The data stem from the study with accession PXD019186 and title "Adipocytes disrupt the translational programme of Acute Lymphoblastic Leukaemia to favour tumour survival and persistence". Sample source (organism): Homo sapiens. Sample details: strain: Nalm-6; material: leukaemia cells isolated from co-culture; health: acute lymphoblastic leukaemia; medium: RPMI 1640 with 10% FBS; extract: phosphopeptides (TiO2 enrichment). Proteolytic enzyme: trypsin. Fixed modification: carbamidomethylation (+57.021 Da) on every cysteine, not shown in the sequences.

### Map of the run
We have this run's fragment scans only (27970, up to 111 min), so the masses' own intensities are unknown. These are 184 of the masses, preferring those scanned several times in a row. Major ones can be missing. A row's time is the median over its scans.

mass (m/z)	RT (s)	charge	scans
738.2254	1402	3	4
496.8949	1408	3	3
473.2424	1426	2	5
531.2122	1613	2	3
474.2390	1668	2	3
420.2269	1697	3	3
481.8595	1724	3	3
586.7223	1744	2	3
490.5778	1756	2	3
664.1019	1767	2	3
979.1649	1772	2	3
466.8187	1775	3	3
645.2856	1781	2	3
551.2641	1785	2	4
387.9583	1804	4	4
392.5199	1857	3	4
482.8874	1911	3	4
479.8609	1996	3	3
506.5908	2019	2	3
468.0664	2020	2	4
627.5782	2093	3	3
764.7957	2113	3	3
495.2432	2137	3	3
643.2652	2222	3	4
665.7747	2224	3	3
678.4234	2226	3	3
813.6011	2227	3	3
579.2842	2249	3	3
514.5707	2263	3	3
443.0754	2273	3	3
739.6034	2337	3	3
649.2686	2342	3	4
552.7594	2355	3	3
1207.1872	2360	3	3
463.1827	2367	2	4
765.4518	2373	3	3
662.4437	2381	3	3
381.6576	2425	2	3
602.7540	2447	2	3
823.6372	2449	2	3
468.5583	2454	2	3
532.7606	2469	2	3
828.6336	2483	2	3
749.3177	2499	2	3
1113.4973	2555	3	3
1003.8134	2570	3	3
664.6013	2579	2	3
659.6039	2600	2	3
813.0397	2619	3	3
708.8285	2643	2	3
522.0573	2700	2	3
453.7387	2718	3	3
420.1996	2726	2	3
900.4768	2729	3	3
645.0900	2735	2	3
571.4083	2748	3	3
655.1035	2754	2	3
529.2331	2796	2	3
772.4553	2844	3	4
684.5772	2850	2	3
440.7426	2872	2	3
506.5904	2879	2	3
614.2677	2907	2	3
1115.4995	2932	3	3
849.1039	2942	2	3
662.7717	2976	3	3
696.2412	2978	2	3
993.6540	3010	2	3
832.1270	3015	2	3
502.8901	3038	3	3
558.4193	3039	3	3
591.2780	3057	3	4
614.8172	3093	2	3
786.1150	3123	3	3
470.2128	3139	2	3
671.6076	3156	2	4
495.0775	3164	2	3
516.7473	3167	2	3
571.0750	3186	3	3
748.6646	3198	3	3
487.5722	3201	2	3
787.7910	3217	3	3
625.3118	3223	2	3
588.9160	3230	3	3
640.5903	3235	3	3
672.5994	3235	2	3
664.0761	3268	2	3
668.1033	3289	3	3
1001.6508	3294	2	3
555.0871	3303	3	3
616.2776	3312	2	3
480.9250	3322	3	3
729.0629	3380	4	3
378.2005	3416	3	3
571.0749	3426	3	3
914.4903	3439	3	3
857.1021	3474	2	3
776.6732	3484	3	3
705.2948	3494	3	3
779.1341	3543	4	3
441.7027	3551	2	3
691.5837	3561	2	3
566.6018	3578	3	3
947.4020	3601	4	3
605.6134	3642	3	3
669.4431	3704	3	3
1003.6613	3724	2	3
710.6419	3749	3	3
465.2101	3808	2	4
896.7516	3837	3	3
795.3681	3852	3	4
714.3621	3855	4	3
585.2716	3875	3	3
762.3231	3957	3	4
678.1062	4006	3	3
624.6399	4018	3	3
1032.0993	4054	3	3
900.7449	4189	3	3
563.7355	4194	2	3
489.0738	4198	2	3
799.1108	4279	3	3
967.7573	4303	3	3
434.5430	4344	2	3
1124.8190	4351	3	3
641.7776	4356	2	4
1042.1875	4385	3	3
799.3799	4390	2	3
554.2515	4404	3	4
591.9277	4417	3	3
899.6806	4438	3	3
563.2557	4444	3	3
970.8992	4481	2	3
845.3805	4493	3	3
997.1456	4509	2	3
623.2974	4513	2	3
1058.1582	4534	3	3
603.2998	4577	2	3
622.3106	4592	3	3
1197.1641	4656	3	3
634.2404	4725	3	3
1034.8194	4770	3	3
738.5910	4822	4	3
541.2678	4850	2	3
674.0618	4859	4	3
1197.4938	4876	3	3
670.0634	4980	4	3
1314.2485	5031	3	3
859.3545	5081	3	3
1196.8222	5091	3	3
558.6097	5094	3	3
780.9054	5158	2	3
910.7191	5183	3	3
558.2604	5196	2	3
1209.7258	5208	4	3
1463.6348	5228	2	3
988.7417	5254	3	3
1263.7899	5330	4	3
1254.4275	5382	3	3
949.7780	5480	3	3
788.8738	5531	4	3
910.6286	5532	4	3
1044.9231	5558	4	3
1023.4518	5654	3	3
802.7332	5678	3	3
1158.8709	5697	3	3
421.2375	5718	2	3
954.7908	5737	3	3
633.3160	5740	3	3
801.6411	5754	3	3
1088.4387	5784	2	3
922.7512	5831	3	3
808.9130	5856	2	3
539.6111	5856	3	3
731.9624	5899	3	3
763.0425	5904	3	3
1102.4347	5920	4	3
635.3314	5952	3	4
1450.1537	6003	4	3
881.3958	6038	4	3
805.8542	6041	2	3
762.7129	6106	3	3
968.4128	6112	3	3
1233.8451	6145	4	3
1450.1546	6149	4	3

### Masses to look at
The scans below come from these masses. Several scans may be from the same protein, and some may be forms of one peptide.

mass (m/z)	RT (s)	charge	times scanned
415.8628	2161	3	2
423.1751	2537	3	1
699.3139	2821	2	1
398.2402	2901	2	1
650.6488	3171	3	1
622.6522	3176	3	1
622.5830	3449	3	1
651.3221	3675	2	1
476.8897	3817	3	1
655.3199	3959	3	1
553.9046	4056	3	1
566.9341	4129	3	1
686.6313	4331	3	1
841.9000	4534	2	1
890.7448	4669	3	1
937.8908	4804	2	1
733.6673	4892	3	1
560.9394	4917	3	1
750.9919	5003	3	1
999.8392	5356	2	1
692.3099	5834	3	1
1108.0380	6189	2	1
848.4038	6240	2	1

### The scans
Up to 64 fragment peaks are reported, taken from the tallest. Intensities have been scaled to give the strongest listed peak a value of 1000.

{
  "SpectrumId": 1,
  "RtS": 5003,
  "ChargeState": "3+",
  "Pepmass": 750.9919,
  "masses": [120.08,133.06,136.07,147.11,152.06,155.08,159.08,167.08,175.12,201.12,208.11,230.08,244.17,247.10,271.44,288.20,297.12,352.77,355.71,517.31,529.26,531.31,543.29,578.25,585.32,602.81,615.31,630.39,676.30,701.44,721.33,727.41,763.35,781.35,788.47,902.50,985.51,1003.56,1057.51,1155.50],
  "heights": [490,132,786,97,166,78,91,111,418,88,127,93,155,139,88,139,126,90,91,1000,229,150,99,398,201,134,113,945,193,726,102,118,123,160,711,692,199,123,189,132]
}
Leading candidate: TGSS(+79.97)PNSVSSS(+79.97)PTNSAITQLR (0.45); TGS(+79.97)SPNSVSSS(+79.97)PTNSAITQLR (0.10); TGSSPNS(+79.97)VSSS(+79.97)PTNSAITQLR (0.10); TGSSPNSVS(+79.97)SS(+79.97)PTNSAITQLR (0.10); another sequence or form (0.25)
Fragment ions under the best match:
159.08	b2+
175.12	y1+
288.20	y2+
517.31	y4+
585.32	y11-H3PO4++
630.39	y5+
701.44	y6+
788.47	y7+
902.50	y8+
1003.56	y9+

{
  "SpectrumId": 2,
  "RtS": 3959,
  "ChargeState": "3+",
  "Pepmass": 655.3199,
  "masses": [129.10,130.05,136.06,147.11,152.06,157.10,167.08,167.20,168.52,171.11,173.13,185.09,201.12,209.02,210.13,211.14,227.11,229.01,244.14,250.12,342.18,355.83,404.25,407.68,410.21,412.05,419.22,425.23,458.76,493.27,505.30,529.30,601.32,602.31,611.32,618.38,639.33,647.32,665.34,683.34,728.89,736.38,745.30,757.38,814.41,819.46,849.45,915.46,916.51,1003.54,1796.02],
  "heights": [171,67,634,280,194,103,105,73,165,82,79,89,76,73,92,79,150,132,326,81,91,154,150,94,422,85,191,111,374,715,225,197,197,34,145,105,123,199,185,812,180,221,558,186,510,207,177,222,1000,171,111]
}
Leading candidate: SRPS(+79.97)PGTPTSPSNLTSGLK (0.90); SRPSPGTPTS(+79.97)PSNLTSGLK (0.05)
Fragment ions under the best match:
129.10	y1-H2O+
147.11	y1+
157.10	internal SP-CO
167.08	internal SP-H2O
171.11	internal GL
185.09	internal SP
227.11	b2-NH3+
244.14	b2+
404.25	y4+
410.21	b4-H3PO4+
458.76	y9++
493.27	y10-H2O++
505.30	y5+
601.32	y12++
618.38	y6+
665.34	b7-H3PO4+
728.89	y15++
745.30	b7-H2O+
819.46	y8+
916.51	y9+
1003.54	y10+

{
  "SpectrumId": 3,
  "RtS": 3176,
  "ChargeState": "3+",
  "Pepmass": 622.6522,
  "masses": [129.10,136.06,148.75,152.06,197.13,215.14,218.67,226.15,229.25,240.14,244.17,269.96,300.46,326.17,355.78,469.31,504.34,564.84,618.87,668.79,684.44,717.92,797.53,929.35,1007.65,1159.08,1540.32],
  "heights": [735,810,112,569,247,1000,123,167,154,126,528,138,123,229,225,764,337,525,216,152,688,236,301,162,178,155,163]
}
Leading candidate: ELTSTCS(+79.97)PIISKPKPK (0.75); ELT(+79.97)STCSPIISKPKPK (0.05); ELTS(+79.97)TCSPIISKPKPK (0.05)
Fragment ions under the best match:
129.10	y1-H2O+
215.14	a2+
226.15	y2-H2O+
244.17	y2+
326.17	b3-H2O+
469.31	y4+
504.34	y9++
618.87	y11-H3PO4++
684.44	y6+
797.53	y7+
1007.65	y9+

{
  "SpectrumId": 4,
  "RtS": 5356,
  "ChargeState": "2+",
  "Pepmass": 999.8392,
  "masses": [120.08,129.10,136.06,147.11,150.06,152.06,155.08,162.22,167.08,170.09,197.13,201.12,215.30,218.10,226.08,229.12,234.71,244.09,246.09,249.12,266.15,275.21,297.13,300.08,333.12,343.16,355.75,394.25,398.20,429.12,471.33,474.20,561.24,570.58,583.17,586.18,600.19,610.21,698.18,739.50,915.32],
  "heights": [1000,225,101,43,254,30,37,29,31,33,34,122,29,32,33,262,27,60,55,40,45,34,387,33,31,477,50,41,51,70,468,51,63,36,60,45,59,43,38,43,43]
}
Leading candidate: VENMSSNQDGNDS(+79.97)DEFM (0.70); VENMSS(+79.97)NQDGNDSDEFM (0.20)
Fragment ions under the best match:
120.08	F immonium
150.06	y1+
201.12	a2+
218.10	internal NM-CO
226.08	internal EN-H2O
229.12	b2+
244.09	internal EN
246.09	internal NM
297.13	y2+
333.12	internal NMS
343.16	b3+
474.20	b4+
561.24	b5+

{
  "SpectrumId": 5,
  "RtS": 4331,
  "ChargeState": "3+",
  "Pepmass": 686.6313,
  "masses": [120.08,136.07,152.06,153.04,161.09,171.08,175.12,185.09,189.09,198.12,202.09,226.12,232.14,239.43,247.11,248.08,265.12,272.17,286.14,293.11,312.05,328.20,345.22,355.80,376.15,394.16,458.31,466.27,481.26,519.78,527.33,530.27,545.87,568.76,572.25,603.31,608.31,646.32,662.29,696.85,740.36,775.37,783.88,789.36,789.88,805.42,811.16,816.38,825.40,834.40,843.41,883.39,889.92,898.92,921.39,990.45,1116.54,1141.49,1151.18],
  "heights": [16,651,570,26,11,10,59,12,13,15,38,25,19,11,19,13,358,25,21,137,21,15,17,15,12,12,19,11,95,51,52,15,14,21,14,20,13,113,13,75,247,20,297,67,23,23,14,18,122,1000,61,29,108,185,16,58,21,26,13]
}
Leading candidate: YETSSTSAGDRYDS(+79.97)LLGR (0.99)
Fragment ions:
136.07	Y immonium
161.09	internal TS-CO
171.08	internal TS-H2O
175.12	y1+
189.09	internal TS
232.14	y2+
265.12	a2+
293.11	b2+
328.20	y3-NH3+
345.22	y3+
376.15	b3-H2O+
394.16	b3+
458.31	y4+
481.26	y8-H3PO4++
527.33	y5-H3PO4+
646.32	y12-H3PO4++
696.85	y13-H3PO4++
740.36	y14-H3PO4++
783.88	y15-H3PO4++
805.42	y7-H3PO4+
834.40	y16-H3PO4++
883.39	y16++
898.92	y17-H3PO4++

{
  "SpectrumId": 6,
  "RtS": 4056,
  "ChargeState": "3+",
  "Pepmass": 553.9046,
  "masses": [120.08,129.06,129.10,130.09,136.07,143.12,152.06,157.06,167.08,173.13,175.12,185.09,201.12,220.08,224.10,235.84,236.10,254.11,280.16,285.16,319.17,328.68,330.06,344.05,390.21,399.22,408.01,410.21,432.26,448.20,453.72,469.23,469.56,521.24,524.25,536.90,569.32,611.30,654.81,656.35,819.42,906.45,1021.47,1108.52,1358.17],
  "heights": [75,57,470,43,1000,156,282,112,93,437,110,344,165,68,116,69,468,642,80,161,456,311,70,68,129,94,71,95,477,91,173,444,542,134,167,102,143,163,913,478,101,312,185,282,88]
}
Leading candidate: SS(+79.97)PSLSDSYSHLSGR (0.75); S(+79.97)SPSLSDSYSHLSGR (0.20)
Fragment ions under the best match:
157.06	b2-H3PO4+
167.08	internal PS-H2O
173.13	internal SL-CO
175.12	y1+
185.09	internal PS
201.12	internal SL
254.11	b3-H3PO4+
285.16	y5++
319.17	y3+
328.68	y6++
410.21	y7++
432.26	y4+
453.72	y8++
469.23	y13+++
469.56	y13+++ iso1
521.24	precursor-H3PO4+++
569.32	y5+
611.30	y11++
654.81	y12++
656.35	y6+
819.42	y7+
906.45	y8+
1021.47	y9+
1108.52	y10+

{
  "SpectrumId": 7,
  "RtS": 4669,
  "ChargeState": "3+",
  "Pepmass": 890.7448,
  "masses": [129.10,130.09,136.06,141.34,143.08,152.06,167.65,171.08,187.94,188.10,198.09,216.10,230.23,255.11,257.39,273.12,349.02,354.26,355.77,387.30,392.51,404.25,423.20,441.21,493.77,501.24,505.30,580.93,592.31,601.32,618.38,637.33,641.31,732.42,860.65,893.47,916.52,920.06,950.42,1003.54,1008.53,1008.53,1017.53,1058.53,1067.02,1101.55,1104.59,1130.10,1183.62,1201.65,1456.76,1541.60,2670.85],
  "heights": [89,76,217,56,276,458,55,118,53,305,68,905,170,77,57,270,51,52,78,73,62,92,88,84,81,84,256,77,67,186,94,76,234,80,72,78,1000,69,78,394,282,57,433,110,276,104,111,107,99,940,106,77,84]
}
Against scan 2, the neutral mass is about 706.27 Da heavier. Shared peaks include that scan's y4+, y5+, y6+, y9+, y10+ and y12++. Moved by the same mass: scan 2's b2+ to 950.42 (b9+ here).
Leading candidate: NTGVS(+79.97)PASRPS(+79.97)PGTPTSPSNLTSGLK (0.90); NTGVS(+79.97)PAS(+79.97)RPSPGTPTSPSNLTSGLK (0.05)
Fragment ions under the best match:
129.10	y1-H2O+
130.09	y1-NH3+
188.10	a2+
198.09	b2-H2O+
216.10	b2+
255.11	b3-H2O+
273.12	b3+
404.25	y4+
441.21	b5-H3PO4+
493.77	y10-NH3++
505.30	y5+
601.32	y12++
618.38	y6+
732.42	y7+
916.52	y9+
950.42	b9+
1003.54	y10+
1017.53	y21-H3PO4++
1104.59	y11+
1183.62	y12-H2O+
1201.65	y12+
1456.76	y15+

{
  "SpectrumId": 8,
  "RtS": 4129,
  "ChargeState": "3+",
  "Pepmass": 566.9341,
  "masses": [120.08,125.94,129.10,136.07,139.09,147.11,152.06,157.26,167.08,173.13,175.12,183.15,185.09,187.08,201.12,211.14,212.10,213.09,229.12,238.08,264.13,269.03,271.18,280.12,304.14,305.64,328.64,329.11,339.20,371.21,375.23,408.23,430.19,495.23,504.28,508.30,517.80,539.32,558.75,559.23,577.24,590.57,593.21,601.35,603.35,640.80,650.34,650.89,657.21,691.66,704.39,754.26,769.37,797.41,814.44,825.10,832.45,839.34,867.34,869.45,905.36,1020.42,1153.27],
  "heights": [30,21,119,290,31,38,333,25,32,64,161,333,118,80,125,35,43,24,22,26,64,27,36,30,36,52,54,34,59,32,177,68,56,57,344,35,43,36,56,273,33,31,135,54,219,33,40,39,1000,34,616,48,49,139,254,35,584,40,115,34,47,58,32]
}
Leading candidate: RM(+15.99)S(+79.97)GEPIQTVESIR (0.99)
Fragment ions:
173.13	internal TV-CO
175.12	y1+
183.15	internal PI-CO
187.08	b3-H3PO4++
201.12	internal TV
211.14	internal PI
229.12	internal VE
271.18	y2-NH3+
280.12	b5-H3PO4++
304.14	b2+
328.64	b6-H3PO4++
329.11	b5++
339.20	internal PIQ
375.23	y3+
430.19	b4-H3PO4+
504.28	y4+
559.23	b5-H3PO4+
593.21	b5-CH4SO+
603.35	y5+
657.21	b5+
704.39	y6+
754.26	b6+
769.37	b7-H3PO4+
814.44	y7-H2O+
832.45	y7+
839.34	a7+
867.34	b7+

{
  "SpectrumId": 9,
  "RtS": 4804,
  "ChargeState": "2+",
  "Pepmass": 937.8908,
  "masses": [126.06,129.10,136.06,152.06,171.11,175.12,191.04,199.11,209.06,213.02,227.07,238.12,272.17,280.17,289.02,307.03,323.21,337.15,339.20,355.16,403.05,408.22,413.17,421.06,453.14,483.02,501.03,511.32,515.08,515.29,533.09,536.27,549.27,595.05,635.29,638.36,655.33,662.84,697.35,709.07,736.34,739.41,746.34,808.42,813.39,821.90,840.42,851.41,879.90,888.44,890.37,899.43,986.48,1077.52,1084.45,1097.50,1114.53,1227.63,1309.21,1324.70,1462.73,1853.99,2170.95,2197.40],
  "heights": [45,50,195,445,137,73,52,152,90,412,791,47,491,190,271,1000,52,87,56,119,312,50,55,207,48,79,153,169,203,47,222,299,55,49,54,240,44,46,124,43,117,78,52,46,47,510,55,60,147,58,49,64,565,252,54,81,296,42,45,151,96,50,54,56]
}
Leading candidate: TPSS(+79.97)PLQSCTPSLS(+79.97)PR (0.80); TPS(+79.97)SPLQSCTPSLS(+79.97)PR (0.10); TPSS(+79.97)PLQSCTPS(+79.97)LSPR (0.05)
Fragment ions under the best match:
171.11	a2+
175.12	y1+
199.11	b2+
272.17	y2+
339.20	internal PLQ
355.16	b4-H3PO4+
453.14	b4+
638.36	y6-H3PO4+
662.84	y12-H3PO4++
736.34	y6+
739.41	y7-H3PO4+
986.48	y9-H3PO4+
1084.45	y9+
1114.53	y10-H3PO4+

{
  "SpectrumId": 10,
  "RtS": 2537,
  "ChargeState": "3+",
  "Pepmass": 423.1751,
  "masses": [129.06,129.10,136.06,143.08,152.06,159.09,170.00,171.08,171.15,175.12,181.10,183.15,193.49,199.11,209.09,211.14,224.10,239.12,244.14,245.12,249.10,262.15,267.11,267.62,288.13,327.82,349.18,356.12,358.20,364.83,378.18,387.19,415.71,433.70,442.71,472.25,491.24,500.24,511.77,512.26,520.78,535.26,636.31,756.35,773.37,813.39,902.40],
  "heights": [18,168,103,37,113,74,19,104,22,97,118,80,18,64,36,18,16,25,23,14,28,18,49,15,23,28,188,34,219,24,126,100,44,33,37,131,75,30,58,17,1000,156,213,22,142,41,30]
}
Leading candidate: ST(+79.97)PEHTWSSR (0.65); S(+79.97)TPEHTWSSR (0.30)
Fragment ions under the best match:
159.09	W immonium
171.08	b2-H3PO4+
175.12	y1+
244.14	y2-H2O+
245.12	y2-NH3+
262.15	y2+
267.62	b5-H3PO4++
349.18	y3+
378.18	y6-H2O++
387.19	y6++
442.71	y7-H2O++
491.24	y8-H2O++
500.24	y8++
535.26	y4+
636.31	y5+
756.35	y6-NH3+
773.37	y6+
902.40	y7+

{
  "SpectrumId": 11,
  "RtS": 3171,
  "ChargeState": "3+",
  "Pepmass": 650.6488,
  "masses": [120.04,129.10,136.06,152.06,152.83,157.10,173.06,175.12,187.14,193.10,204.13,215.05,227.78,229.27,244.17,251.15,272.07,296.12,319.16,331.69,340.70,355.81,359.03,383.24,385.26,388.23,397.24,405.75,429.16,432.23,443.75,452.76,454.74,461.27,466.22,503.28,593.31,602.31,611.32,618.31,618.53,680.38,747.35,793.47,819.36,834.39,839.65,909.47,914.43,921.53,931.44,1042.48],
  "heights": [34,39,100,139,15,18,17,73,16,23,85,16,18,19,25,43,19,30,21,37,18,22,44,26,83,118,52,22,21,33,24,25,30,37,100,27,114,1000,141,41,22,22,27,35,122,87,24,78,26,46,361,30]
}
Leading candidate: RKPSQT(+79.97)LQPSEDLADGK (0.55); RKPS(+79.97)QTLQPSEDLADGK (0.45)
Fragment ions under the best match:
129.10	y1-H2O+
173.06	internal DG
204.13	y2+
319.16	y3+
340.70	b6-H3PO4++
397.24	b7-H3PO4++
429.16	internal PSED
461.27	b8-H3PO4++
466.22	y9++
503.28	y5+
602.31	b10++
618.31	y6+
680.38	b6-H3PO4+
747.35	y7+
793.47	b7-H3PO4+
834.39	y8+
921.53	b8-H3PO4+
931.44	y9+
1042.48	y10-NH3+

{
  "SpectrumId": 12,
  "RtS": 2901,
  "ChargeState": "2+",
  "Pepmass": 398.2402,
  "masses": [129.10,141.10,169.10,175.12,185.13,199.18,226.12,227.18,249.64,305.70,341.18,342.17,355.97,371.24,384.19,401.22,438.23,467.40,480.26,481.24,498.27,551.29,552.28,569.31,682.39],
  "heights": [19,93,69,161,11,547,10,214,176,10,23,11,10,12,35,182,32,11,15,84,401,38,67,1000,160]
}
Leading candidate: IIAPPER (0.95)
Fragment ions:
141.10	internal AP-CO
169.10	internal AP
175.12	y1+
185.13	internal IA
199.18	a2+
227.18	b2+
249.64	y4++
384.19	y3-NH3+
401.22	y3+
480.26	y4-H2O+
481.24	y4-NH3+
498.27	y4+
551.29	y5-H2O+
552.28	y5-NH3+
569.31	y5+
682.39	y6+

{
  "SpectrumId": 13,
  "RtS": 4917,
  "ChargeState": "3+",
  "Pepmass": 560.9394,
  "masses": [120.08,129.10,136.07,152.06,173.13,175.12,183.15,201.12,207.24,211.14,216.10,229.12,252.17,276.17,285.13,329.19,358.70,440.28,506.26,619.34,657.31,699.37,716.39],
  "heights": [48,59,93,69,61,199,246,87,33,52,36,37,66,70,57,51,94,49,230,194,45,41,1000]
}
Leading candidate: LSQMQS(+79.97)PIPLTETR (0.95)
Fragment ions:
173.13	a2+
175.12	y1+
183.15	internal PI-CO
201.12	b2+
211.14	internal PI
216.10	internal SQ
276.17	y2+
358.70	y6++
506.26	y4+
619.34	y5+
657.31	b6-H3PO4+
699.37	y6-NH3+
716.39	y6+

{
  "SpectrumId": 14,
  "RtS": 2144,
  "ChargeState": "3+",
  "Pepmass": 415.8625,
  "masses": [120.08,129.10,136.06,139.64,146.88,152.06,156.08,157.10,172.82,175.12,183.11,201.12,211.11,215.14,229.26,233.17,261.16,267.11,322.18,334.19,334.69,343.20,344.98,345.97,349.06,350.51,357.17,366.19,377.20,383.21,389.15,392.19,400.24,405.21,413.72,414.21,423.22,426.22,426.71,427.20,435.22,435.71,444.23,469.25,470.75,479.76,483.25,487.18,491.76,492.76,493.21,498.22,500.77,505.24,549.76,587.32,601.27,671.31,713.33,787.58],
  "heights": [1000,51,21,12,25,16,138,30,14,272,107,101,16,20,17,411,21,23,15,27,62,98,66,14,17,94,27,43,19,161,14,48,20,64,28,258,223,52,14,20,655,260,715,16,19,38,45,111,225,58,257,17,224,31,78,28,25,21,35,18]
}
Leading candidate: FISDRES(+79.97)RR (0.75); another sequence or form (0.25)
Fragment ions:
120.08	F immonium
175.12	y1+
183.11	internal IS-H2O
201.12	internal IS
233.17	a2+
261.16	b2+
343.20	y5-H3PO4++
383.21	precursor-H3PO4+++
392.19	y5++
400.24	y3-H3PO4+
444.23	y7-H3PO4++
493.21	y7++
498.22	y3+
500.77	y8-H3PO4++
549.76	y8++

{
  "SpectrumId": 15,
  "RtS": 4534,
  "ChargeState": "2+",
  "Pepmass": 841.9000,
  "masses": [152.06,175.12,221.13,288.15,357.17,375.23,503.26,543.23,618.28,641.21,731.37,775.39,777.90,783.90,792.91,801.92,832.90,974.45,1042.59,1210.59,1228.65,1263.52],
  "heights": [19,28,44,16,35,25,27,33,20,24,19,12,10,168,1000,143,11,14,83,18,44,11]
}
Compared with scan 8, this peptide measures about 16.00 Da lighter. Shared peaks include that scan's y1+ and y3+. Moved by the same mass: scan 8's b2+ to 288.15, b5+ to 641.21.
Leading candidate: RMS(+79.97)GEPIQTVESIR (0.90)
Fragment ions:
175.12	y1+
288.15	b2+
357.17	b3-H3PO4+
375.23	y3+
543.23	b5-H3PO4+
641.21	b5+
792.91	precursor-H3PO4++
832.90	precursor-H2O++
1042.59	y9+
1210.59	b11-H3PO4+
1228.65	y11+

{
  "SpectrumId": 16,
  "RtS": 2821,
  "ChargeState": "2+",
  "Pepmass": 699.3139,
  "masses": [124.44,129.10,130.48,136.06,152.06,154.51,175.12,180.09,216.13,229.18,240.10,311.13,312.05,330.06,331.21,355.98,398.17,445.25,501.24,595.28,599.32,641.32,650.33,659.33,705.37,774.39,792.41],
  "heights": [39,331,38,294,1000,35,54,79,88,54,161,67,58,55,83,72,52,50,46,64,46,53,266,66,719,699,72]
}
Leading candidate: (-17.03)-QQASKS(+79.97)PYNGVR (0.95)
Fragment ions:
175.12	y1+
216.13	internal SK
240.10	b2+
311.13	b3+
331.21	y3+
398.17	b4+
445.25	y4+
595.28	b6-H3PO4+
650.33	precursor-H3PO4++
705.37	y6+
774.39	y7-H3PO4+

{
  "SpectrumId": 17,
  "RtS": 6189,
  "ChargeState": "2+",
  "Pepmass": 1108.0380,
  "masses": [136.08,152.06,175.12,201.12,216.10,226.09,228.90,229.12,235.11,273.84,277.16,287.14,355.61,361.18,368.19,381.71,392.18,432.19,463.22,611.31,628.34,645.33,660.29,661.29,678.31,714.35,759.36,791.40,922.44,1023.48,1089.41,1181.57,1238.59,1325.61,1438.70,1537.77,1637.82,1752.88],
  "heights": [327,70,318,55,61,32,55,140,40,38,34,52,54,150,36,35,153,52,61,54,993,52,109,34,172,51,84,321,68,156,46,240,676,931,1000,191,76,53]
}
Leading candidate: DLYANTVLSGGTTMYPGIADR (0.99)
Fragment ions:
136.08	Y immonium
175.12	y1+
201.12	a2+
216.10	internal NT
229.12	b2+
235.11	internal YA
287.14	internal ANT
361.18	y3+
392.18	b3+
463.22	b4+
611.31	y6-NH3+
628.34	y6+
660.29	b6-H2O+
661.29	b6-NH3+
678.31	b6+
759.36	b7-H2O+
791.40	y7+
922.44	y8+
1023.48	y9+
1181.57	y11+
1238.59	y12+
1325.61	y13+
1438.70	y14+
1537.77	y15+
1752.88	y17+

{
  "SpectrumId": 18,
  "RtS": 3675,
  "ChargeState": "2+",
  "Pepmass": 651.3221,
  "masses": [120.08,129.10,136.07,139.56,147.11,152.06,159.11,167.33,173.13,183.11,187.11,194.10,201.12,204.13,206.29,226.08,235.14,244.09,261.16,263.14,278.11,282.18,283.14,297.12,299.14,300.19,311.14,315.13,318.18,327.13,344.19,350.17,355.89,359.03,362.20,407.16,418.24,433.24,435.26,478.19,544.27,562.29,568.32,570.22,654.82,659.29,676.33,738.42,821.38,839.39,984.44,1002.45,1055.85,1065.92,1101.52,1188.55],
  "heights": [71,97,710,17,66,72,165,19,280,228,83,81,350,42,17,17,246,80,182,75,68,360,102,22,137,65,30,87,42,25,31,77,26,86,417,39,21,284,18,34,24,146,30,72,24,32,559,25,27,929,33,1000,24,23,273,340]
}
Leading candidate: ISVYYNEATGGK (0.99)
Fragment ions:
129.10	y1-H2O+
136.07	Y immonium
147.11	y1+
173.13	a2+
183.11	b2-H2O+
187.11	y2-NH3+
201.12	b2+
204.13	y2+
226.08	internal NE-H2O
235.14	internal VY-CO
244.09	internal NE
261.16	y3+
263.14	internal VY
278.11	internal YN
282.18	b3-H2O+
297.12	internal NEA-H2O
299.14	internal YY-CO
300.19	b3+
315.13	internal NEA
327.13	internal YY
344.19	y4-H2O+
350.17	internal SVY
362.20	y4+
407.16	internal YNE
433.24	y5+
478.19	internal YNEA
544.27	y6-H2O+
562.29	y6+
570.22	internal YYNE
676.33	y7+
821.38	y8-H2O+
839.39	y8+
984.44	y9-H2O+
1002.45	y9+
1101.52	y10+
1188.55	y11+

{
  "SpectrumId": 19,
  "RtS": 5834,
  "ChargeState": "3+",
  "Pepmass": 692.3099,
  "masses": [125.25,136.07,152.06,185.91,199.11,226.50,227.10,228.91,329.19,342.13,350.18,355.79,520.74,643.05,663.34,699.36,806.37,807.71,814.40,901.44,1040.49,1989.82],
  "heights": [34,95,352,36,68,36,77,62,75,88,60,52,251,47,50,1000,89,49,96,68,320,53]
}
Leading candidate: TSPS(+79.97)PDSLGLPEDPCLGPR (0.25); TS(+79.97)PSPDSLGLPEDPCLGPR (0.25); TSPSPDS(+79.97)LGLPEDPCLGPR (0.05); another sequence or form (0.45)
Fragment ions under the best match:
199.11	internal PE-CO
227.10	internal PE
329.19	y3+
342.13	internal PED
350.18	y6++
520.74	y9++
699.36	y6+
814.40	y7+
1040.49	y9+

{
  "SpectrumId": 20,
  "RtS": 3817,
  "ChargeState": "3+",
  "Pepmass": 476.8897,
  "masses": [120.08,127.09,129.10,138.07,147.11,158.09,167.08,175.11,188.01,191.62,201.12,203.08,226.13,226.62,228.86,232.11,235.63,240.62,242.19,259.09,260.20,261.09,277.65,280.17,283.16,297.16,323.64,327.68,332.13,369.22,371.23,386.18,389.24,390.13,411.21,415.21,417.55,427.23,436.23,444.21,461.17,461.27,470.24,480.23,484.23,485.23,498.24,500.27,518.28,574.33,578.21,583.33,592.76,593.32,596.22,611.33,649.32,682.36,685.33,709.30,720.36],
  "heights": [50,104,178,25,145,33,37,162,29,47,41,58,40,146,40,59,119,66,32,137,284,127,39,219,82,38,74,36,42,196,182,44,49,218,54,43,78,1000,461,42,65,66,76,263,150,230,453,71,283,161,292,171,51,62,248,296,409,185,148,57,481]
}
Leading candidate: S(+79.97)RQGSLAMEELK (0.98)
Fragment ions:
129.10	y1-H2O+
147.11	y1+
226.13	b2-H3PO4+
242.19	y2-H2O+
260.20	y2+
332.13	internal AME
371.23	y3-H2O+
389.24	y3+
390.13	internal MEE
411.21	b4-H3PO4+
461.17	internal AMEE
498.24	b5-H3PO4+
500.27	y4-H2O+
518.28	y4+
578.21	b5-H2O+
596.22	b5+
611.33	b6-H3PO4+
649.32	y5+
682.36	b7-H3PO4+
709.30	b6+
720.36	y6+

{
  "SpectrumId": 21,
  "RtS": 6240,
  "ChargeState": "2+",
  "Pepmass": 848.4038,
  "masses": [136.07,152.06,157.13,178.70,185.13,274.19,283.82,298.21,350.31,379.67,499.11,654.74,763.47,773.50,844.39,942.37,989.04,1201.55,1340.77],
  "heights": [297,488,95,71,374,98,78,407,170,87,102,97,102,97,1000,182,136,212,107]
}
Leading candidate: AILVDLEPGTMDS(+79.97)VR (0.70); AILVDLEPGT(+79.97)MDSVR (0.20)
Fragment ions under the best match:
157.13	a2+
185.13	b2+
274.19	y2+
298.21	b3+
844.39	y8-H3PO4+
942.37	y8+
1201.55	y11-H3PO4+

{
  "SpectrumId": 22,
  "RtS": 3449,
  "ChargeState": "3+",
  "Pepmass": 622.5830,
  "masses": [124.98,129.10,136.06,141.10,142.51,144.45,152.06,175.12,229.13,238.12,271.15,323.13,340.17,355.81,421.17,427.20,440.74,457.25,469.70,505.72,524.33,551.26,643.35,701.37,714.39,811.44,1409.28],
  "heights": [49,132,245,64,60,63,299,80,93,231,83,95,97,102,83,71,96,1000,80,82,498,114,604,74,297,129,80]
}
Leading candidate: RNS(+79.97)SS(+79.97)PVS(+79.97)PASVPGQR (0.60); RNSS(+79.97)S(+79.97)PVS(+79.97)PASVPGQR (0.35)
Fragment ions under the best match:
175.12	y1+
229.13	y4++
271.15	b2+
340.17	b3-H3PO4+
427.20	b4-H3PO4+
440.74	y9-H3PO4++
457.25	y4+
643.35	y6+
714.39	y7+
811.44	y8+

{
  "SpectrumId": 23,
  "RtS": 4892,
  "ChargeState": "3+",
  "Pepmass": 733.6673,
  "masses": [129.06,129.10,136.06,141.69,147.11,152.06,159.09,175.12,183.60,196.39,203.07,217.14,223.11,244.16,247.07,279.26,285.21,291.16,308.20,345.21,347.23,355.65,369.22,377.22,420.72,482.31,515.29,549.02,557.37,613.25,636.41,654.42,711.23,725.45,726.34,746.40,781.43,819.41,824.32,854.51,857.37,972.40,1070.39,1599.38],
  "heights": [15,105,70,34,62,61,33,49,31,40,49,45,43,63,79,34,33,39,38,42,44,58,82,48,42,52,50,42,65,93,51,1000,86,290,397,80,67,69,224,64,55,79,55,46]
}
Leading candidate: KAGS(+79.97)DGDIMDSSTEAPPISIK (0.99)
Fragment ions:
147.11	y1+
203.07	internal DS
247.07	internal MD
308.20	internal PPI
347.23	y3+
557.37	y5+
613.25	b7-H3PO4+
636.41	y6-H2O+
654.42	y6+
711.23	b7+
725.45	y7+
726.34	b8-H3PO4+
824.32	b8+
857.37	b9-H3PO4+
1070.39	b10+

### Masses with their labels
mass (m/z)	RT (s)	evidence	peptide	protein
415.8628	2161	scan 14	FISDRES(+79.97)RR (uncertain)	SLC38A1, if the peptide is right
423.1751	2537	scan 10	ST(+79.97)PEHTWSSR (site uncertain)	CHD1
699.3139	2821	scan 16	(-17.03)-QQASKS(+79.97)PYNGVR	CCNL1
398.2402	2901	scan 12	IIAPPER	ACTB (or a close relative)
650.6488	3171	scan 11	RKPSQT(+79.97)LQPSEDLADGK (site uncertain)	PRDM2
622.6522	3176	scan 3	ELTSTCS(+79.97)PIISKPKPK (site uncertain)	HSPA4
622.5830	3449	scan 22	RNS(+79.97)SS(+79.97)PVS(+79.97)PASVPGQR (site uncertain)	IRF2BPL
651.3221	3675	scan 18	ISVYYNEATGGK	TUBB
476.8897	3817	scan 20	S(+79.97)RQGSLAMEELK	SPN
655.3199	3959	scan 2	SRPS(+79.97)PGTPTSPSNLTSGLK (site uncertain)	RPRD2
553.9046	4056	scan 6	SS(+79.97)PSLSDSYSHLSGR (site uncertain)	GIGYF1
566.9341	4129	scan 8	RM(+15.99)S(+79.97)GEPIQTVESIR	RPRD2
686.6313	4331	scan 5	YETSSTSAGDRYDS(+79.97)LLGR	PPP1R12A
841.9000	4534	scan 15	RMS(+79.97)GEPIQTVESIR	RPRD2
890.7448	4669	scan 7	NTGVS(+79.97)PASRPS(+79.97)PGTPTSPSNLTSGLK (site uncertain)	RPRD2
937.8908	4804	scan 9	TPSS(+79.97)PLQSCTPSLS(+79.97)PR (site uncertain)	ACD
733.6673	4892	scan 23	KAGS(+79.97)DGDIMDSSTEAPPISIK	CARMIL2
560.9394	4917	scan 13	LSQMQS(+79.97)PIPLTETR	CTU2
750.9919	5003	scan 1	TGSS(+79.97)PNSVSSS(+79.97)PTNSAITQLR (only a guess)	ZEB2, if the peptide is right
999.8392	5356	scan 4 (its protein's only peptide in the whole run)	VENMSSNQDGNDS(+79.97)DEFM (site uncertain)	CCDC25 (rests on one peptide)
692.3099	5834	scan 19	TSPS(+79.97)PDSLGLPEDPCLGPR (only a guess)	CARMIL2, if the peptide is right
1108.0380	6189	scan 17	DLYANTVLSGGTTMYPGIADR	ACTB (or a close relative)
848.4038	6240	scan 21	AILVDLEPGTMDS(+79.97)VR (site uncertain)	TUBB (or a close relative)

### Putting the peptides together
- Scans 2, 7, 8 and 15: 3 peptides of Regulation of nuclear pre-mRNA domain-containing protein 2 (RPRD2, Q5VT52). These scans cover residues 469-494 and 1097-1110 of its 1461 residues.
- Scans 12 and 17: 2 peptides of Actin, cytoplasmic 1 (ACTB, P60709). These scans cover residues 292-312 and 329-335 of its 375 residues. Each could also come from a close relative.
- Scans 18 and 21: 2 peptides of Tubulin beta chain (TUBB, P07437). These scans cover residues 47-58 and 63-77 of its 444 residues. 1 of the peptides could also come from a close relative.